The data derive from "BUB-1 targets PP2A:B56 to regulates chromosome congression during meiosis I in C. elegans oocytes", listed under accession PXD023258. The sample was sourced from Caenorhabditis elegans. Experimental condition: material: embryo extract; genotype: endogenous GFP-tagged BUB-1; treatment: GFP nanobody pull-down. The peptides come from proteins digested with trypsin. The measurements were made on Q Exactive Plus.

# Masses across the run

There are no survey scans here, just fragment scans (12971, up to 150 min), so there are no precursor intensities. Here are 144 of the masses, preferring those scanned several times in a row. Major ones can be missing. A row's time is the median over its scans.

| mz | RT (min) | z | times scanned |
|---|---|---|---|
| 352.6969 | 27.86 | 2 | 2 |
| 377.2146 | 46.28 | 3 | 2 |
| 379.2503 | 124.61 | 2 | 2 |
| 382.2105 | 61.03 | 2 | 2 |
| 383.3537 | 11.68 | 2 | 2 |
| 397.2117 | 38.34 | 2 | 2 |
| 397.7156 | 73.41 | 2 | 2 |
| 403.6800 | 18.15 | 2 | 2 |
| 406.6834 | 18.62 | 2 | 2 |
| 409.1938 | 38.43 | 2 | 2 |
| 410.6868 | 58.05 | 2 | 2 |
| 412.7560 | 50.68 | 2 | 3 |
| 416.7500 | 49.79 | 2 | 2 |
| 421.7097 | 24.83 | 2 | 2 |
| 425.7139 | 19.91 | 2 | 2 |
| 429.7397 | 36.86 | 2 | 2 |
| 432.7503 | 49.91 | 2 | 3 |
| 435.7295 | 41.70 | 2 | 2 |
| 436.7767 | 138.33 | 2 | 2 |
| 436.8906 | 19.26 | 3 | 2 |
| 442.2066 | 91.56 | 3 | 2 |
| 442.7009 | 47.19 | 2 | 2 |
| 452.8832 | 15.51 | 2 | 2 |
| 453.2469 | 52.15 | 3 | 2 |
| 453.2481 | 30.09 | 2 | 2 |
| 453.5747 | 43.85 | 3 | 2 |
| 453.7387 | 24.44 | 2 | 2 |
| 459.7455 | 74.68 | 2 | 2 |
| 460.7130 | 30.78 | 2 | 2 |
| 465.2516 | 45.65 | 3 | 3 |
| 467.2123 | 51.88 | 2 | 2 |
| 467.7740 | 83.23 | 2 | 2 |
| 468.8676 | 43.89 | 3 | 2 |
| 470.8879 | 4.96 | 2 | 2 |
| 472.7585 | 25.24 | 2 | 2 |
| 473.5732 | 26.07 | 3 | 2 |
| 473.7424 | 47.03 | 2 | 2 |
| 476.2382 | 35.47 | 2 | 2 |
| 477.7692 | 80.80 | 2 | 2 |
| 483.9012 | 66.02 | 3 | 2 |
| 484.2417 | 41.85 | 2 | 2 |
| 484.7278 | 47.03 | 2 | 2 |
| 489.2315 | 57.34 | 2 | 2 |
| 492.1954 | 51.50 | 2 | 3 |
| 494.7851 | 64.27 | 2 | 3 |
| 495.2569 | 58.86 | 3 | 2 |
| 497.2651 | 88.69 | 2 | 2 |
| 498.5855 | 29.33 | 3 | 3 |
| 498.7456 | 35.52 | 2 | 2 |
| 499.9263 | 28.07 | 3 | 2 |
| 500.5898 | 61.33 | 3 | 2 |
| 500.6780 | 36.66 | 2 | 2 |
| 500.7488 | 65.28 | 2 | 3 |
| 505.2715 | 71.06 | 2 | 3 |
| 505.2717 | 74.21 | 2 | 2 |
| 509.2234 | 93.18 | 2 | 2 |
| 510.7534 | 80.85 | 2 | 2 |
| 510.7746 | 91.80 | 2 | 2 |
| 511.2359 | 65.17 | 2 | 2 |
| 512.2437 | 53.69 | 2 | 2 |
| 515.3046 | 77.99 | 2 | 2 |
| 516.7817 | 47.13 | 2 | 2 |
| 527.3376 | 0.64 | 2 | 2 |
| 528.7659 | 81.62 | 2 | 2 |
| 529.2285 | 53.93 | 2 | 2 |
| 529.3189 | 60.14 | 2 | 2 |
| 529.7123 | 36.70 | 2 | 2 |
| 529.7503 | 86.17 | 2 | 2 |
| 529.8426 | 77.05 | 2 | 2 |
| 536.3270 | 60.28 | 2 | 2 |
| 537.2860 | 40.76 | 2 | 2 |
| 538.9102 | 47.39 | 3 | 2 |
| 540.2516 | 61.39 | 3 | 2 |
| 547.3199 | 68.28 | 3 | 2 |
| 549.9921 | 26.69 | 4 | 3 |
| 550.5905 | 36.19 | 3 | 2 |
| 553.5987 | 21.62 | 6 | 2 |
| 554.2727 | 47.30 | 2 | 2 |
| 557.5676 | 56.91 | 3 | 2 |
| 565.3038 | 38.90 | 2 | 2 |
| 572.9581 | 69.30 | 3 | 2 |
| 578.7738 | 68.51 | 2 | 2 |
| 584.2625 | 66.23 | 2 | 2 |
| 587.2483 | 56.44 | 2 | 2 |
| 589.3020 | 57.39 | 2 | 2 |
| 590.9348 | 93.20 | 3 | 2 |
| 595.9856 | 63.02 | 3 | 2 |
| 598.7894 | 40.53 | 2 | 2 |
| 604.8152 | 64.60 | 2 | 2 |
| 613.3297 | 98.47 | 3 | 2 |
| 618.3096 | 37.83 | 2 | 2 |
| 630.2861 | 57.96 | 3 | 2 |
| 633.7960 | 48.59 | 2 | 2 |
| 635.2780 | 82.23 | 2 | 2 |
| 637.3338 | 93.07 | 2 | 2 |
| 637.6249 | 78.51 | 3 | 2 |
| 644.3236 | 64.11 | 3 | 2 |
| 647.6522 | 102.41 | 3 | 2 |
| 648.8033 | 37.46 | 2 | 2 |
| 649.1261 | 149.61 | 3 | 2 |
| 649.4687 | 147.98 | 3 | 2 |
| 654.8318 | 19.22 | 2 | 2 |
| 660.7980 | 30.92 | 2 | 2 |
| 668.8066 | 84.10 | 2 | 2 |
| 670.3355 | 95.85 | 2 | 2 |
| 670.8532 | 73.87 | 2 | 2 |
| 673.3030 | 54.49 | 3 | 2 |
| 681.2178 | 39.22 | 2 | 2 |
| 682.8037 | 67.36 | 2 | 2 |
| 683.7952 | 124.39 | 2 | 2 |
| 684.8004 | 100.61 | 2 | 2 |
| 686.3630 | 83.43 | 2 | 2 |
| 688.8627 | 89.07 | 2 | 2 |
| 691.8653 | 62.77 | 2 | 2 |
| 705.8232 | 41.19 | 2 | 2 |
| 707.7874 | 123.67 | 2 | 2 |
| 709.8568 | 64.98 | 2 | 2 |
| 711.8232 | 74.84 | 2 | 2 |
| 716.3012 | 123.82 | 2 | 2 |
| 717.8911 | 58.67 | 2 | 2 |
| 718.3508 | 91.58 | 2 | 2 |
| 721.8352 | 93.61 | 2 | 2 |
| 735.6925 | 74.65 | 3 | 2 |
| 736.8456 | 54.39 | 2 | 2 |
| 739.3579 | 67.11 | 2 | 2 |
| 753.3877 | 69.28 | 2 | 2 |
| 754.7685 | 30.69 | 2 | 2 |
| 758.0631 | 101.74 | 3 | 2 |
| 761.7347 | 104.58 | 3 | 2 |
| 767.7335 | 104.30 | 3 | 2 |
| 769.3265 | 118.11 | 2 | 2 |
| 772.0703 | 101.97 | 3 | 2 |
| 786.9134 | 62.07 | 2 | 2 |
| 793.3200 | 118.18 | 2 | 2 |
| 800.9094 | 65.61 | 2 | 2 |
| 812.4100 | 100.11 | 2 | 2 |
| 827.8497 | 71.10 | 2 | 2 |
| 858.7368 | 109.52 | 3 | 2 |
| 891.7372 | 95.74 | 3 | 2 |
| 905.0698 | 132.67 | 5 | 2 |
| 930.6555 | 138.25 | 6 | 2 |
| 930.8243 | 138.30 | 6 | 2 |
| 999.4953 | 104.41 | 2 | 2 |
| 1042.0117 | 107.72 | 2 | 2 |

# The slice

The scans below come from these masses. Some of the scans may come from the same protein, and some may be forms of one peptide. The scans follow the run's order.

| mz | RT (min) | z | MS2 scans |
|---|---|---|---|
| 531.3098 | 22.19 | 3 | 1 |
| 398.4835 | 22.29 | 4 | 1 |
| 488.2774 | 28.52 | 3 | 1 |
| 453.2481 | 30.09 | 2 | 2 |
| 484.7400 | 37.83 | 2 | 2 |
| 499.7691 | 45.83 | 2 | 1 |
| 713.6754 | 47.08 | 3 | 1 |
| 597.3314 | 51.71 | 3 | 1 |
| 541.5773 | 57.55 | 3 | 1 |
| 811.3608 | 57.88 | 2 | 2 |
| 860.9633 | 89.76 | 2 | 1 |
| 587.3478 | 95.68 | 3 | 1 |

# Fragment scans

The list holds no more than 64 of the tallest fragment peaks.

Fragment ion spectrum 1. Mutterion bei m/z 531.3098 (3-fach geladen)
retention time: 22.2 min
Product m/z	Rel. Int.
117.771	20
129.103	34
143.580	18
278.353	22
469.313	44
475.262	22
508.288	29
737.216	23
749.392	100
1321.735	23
Explained peaks: 469.313 is y4, 508.288 is b5, 749.392 is b8 +PSG, 475.262 is b10^2+ +VT, 129.103 is y1-H2O
Putative peptide: KPNPAPSGVTATPPKK isolated at M+2 90%
Source protein: GEX Interacting protein (gei-6, O16310)

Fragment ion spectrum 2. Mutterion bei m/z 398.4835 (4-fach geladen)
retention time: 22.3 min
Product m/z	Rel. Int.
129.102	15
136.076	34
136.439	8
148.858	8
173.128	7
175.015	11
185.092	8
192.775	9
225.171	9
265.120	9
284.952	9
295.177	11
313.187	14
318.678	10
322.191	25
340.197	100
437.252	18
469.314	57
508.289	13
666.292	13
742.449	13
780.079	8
Explained peaks: 469.314 is y4, 742.449 is y7 +TAT, 340.197 is b3 +KPN, 437.252 is b4 +P, 508.289 is b5 +A, 129.102 is y1-H2O, 322.191 is b3-H2O, 185.092 is PS internal
Putative peptide: KPNPAPSGVTATPPKK isolated at M+1 90%
Source protein: GEX Interacting protein (gei-6, O16310)

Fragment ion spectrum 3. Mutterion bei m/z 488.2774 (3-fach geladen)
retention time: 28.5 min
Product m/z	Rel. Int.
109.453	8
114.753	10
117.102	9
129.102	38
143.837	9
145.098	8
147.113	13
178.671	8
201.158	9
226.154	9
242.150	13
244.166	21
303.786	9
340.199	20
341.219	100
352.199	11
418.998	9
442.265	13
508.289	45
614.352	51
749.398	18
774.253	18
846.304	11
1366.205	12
Explained peaks: 147.113 is y1 +K, 244.166 is y2 +P, 341.219 is y3 +P, 442.265 is y4 +T, 614.352 is y6 +TA, 226.154 is b2 +KP, 340.199 is b3 +N, 508.289 is b5 +PA, 749.398 is b8 +PSG, 129.102 is y1-H2O
Putative peptide: KPNPAPSGVTATPPK isolated at M+1 99%
Source protein: GEX Interacting protein (gei-6, O16310)

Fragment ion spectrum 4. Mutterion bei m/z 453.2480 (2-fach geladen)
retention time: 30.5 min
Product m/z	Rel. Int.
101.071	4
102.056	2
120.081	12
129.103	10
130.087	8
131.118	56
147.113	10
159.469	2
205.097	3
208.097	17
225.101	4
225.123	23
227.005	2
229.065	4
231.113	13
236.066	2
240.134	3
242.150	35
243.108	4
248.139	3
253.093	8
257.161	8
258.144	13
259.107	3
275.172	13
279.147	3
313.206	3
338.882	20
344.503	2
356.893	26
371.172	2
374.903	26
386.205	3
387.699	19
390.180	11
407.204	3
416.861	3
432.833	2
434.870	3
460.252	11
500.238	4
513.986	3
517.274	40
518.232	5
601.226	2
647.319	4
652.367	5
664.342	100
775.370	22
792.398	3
Explained peaks: 147.113 is y1 +K, 275.172 is y2 +Q, 460.252 is y4 +GQ, 517.274 is y5 +G, 664.342 is y6 +F, 792.398 is y7 +Q, 242.150 is b2 +LQ, 129.103 is y1-H2O, 130.087 is y1-NH3, 257.161 is y2-H2O, 258.144 is y2-NH3, 386.205 is y3-NH3, 647.319 is y6-NH3, 775.370 is y7-NH3, 225.123 is b2-NH3, 205.097 is FG internal, 243.108 is GGQ internal, 390.180 is QFGG internal, 101.071 is Imm-Q, 120.081 is Imm-F
Putative peptide: LQFGGQQK 99%
Source protein: RanBP2-type domain-containing protein (npp-7, P91457)

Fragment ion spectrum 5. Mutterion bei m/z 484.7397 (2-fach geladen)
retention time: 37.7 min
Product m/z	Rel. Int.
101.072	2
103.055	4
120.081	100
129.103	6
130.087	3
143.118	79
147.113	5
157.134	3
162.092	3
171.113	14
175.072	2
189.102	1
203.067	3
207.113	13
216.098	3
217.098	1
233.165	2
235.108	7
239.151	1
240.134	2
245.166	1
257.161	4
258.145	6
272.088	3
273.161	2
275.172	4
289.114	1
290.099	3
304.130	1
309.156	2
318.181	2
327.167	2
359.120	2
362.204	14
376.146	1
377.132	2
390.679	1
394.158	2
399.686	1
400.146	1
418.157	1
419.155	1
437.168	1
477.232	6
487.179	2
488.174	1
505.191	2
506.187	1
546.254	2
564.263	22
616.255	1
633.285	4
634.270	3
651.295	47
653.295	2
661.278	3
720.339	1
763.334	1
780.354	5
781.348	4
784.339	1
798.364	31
Explained peaks: 147.113 is y1 +K, 275.172 is y2 +Q, 362.204 is y3 +S, 477.232 is y4 +D, 564.263 is y5 +S, 651.295 is y6 +S, 798.364 is y7 +F, 399.686 is y7^2+, 171.113 is b2 +GL, 318.181 is b3 +F, 129.103 is y1-H2O, 130.087 is y1-NH3, 257.161 is y2-H2O, 258.145 is y2-NH3, 546.254 is y5-H2O, 633.285 is y6-H2O, 634.270 is y6-NH3, 780.354 is y7-H2O, 390.679 is y7-H2O^2+, 143.118 is a2, 175.072 is SS internal, 203.067 is SD internal, 207.113 is FS-CO internal, 216.098 is SQ internal, 217.098 is FS-H2O internal, 235.108 is FS internal, 272.088 is SSD-H2O internal, 290.099 is SSD internal, 377.132 is SSDS internal, 418.157 is SDSQ internal, 437.168 is FSSD internal, 101.072 is Imm-Q, 120.081 is Imm-F
Putative peptide: GLFSSDSQK 99%
Source protein: RanBP2-type domain-containing protein (npp-7, P91457)

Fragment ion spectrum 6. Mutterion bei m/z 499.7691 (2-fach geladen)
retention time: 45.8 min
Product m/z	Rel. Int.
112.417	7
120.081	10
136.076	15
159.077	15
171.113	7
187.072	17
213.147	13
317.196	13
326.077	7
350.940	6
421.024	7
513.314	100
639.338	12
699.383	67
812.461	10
Explained peaks: 317.196 is y3 +AAR, 513.314 is y5 +PV, 699.383 is y7 +GE, 812.461 is y8 +L, 187.072 is b2 +DA, 159.077 is a2, 171.113 is LG internal
Putative peptide: DALGEPVAAR 90%
Source protein: GEX Interacting protein (gei-6, O16310)

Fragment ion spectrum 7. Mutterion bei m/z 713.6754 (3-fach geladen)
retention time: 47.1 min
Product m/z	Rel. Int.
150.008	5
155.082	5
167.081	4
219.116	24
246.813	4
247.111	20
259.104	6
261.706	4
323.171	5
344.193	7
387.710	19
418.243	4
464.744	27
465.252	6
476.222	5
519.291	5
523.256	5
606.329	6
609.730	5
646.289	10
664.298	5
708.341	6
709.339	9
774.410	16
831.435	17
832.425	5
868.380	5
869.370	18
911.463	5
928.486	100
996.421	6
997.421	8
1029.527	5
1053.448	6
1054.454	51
Explained peaks: 418.243 is y4, 519.291 is y5 +T, 606.329 is y6 +S, 774.410 is y8 +PA, 387.710 is y8^2+, 831.435 is y9 +G, 928.486 is y10 +P, 464.744 is y10^2+, 1029.527 is y11 +T, 247.111 is b2 +M[Oxidation]V, 476.222 is b5 +SAA, 664.298 is b7 +ST, 911.463 is y10-NH3, 646.289 is b7-H2O, 219.116 is a2, 155.082 is PG internal, 323.171 is PGPA internal
Putative peptide: M[Oxidation]VSAASTPSSSSTPGPASTSVGR isolated at M+1 90%
Source protein: GEX Interacting protein (gei-6, O16310)

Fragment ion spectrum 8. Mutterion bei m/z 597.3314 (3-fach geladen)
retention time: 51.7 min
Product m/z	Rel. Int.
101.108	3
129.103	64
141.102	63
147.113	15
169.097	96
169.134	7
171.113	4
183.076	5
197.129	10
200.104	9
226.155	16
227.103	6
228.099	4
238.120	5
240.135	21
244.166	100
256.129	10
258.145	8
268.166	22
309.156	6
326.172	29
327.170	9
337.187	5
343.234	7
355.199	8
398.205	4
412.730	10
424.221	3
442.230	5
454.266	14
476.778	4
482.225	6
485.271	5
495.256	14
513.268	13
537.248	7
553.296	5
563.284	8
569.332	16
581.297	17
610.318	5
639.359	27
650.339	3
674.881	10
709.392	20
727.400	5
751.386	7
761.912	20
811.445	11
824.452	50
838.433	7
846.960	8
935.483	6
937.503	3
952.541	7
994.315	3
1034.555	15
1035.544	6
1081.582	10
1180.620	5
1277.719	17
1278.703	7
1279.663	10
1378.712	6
Explained peaks: 147.113 is y1 +K, 244.166 is y2 +P, 343.234 is y3 +V, 569.332 is y5 +PE, 727.400 is y7 +SA, 824.452 is y8 +P, 412.730 is y8^2+, 952.541 is y9 +K, 476.778 is y9^2+, 1081.582 is y10 +E, 1277.719 is y12 +PV, 639.359 is y12^2+, 674.881 is y13^2+ +A, 761.912 is y15^2+ +SS, 811.445 is y16^2+ +V, 846.960 is y17^2+ +A, 169.097 is b2 +PA, 268.166 is b3 +V, 355.199 is b4 +S, 442.230 is b5 +S, 513.268 is b6 +A, 610.318 is b7 +P, 709.392 is b8 +V, 838.433 is b9 +E, 129.103 is y1-H2O, 226.155 is y2-H2O, 454.266 is y4-H2O, 337.187 is b4-H2O, 424.221 is b5-H2O, 495.256 is b6-H2O, 141.102 is a2, 485.271 is a6, 169.134 is PV-CO internal, 171.113 is AV internal, 197.129 is PV internal, 227.103 is PE internal, 238.120 is SAP-H2O internal, 240.135 is EK-H2O internal, 256.129 is SAP internal, 258.145 is EK internal, 326.172 is PVE internal, 482.225 is PSAPE internal, 581.297 is PSAPEV internal, 101.108 is Imm-K
Putative peptide: PAVSSAPVEKPSAPEVPK 99%
Source protein: RanBP2-type domain-containing protein (npp-7, P91457)

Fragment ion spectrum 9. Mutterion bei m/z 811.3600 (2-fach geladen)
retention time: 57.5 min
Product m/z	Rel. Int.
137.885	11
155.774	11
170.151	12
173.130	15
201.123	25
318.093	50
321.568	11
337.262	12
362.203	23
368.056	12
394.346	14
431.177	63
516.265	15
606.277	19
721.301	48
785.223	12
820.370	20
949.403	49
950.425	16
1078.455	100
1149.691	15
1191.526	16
Explained peaks: 362.203 is y3 +SQK, 606.277 is y5 +ED, 721.301 is y6 +D, 820.370 is y7 +V, 949.403 is y8 +E, 1078.455 is y9 +E, 1191.526 is y10 +I, 201.123 is b2 +LS, 431.177 is b4 +DD, 173.130 is a2, 318.093 is SDD internal
Putative peptide: LSDDIEEVDEDSQK 99%
Source protein: RanBP2-type domain-containing protein (npp-7, P91457)

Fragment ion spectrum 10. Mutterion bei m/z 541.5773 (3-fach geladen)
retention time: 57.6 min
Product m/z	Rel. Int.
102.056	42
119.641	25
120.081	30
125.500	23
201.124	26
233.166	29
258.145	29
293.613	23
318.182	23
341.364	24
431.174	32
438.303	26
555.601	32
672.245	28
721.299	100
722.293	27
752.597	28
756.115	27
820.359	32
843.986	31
Explained peaks: 721.299 is y6, 820.359 is y7 +V, 201.124 is b2 +LS, 431.174 is b4 +DD, 258.145 is y2-NH3, 102.056 is Imm-E
Putative peptide: LSDDIEEVDEDSQK isolated at M+1 90%
Source protein: RanBP2-type domain-containing protein (npp-7, P91457)

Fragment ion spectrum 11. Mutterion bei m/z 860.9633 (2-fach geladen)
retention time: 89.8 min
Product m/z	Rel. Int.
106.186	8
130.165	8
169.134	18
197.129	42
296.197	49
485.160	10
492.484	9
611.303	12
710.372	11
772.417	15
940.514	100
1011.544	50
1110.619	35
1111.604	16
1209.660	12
Explained peaks: 772.417 is y8, 940.514 is y10 +PA, 1011.544 is y11 +A, 1110.619 is y12 +V, 1209.660 is y13 +V, 611.303 is b6, 710.372 is b7 +V, 169.134 is PV-CO internal, 197.129 is PV internal, 296.197 is PVV internal
Putative peptide: DAEPVVVAPAPVVDAGSK 90%
Source protein: RanBP2-type domain-containing protein (npp-7, P91457)

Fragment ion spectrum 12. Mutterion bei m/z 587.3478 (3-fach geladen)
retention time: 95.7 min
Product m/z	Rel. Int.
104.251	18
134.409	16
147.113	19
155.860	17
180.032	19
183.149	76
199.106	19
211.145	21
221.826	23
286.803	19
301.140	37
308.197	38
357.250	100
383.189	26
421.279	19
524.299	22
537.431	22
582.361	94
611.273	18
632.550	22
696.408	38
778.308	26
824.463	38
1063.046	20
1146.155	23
Explained peaks: 147.113 is y1 +K, 357.250 is y3 +PL, 582.361 is y5 +PQ, 696.408 is y6 +N, 824.463 is y7 +Q, 211.145 is b2 +LP, 308.197 is b3 +P, 421.279 is b4 +I, 183.149 is a2, 199.106 is PT internal
Putative peptide: LPPIPTTTLQNPQPLK isolated at M+2 99%
Source protein: RanBP2-type domain-containing protein (npp-7, P91457)

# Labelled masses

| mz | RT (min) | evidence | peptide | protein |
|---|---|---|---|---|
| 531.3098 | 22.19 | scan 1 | KPNPAPSGVTATPPKK isolated at M+2 | gei-6 |
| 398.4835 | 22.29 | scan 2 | KPNPAPSGVTATPPKK isolated at M+1 | gei-6 |
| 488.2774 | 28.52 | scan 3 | KPNPAPSGVTATPPK isolated at M+1 | gei-6 |
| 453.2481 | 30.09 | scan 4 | LQFGGQQK | npp-7 |
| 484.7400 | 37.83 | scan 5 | GLFSSDSQK | npp-7 |
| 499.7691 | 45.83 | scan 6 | DALGEPVAAR | gei-6 |
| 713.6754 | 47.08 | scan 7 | M[Oxidation]VSAASTPSSSSTPGPASTSVGR isolated at M+1 | gei-6 |
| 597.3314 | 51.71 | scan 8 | PAVSSAPVEKPSAPEVPK | npp-7 |
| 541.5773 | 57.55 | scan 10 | LSDDIEEVDEDSQK isolated at M+1 | npp-7 |
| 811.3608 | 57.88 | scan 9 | LSDDIEEVDEDSQK | npp-7 |
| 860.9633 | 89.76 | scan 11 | DAEPVVVAPAPVVDAGSK | npp-7 |
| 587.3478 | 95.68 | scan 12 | LPPIPTTTLQNPQPLK isolated at M+2 | npp-7 |

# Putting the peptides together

- Scans 1, 2, 3, 6 and 7: 4 peptides of GEX Interacting protein (gei-6, O16310). These scans cover residues 331-340, 787-802 and 814-836 of its 1106 residues.
- Scans 4, 5, 8, 9, 10, 11 and 12: 6 peptides of RanBP2-type domain-containing protein (npp-7, P91457). These scans cover residues 373-402, 521-538, 763-780 and 1000-1016 of its 1217 residues.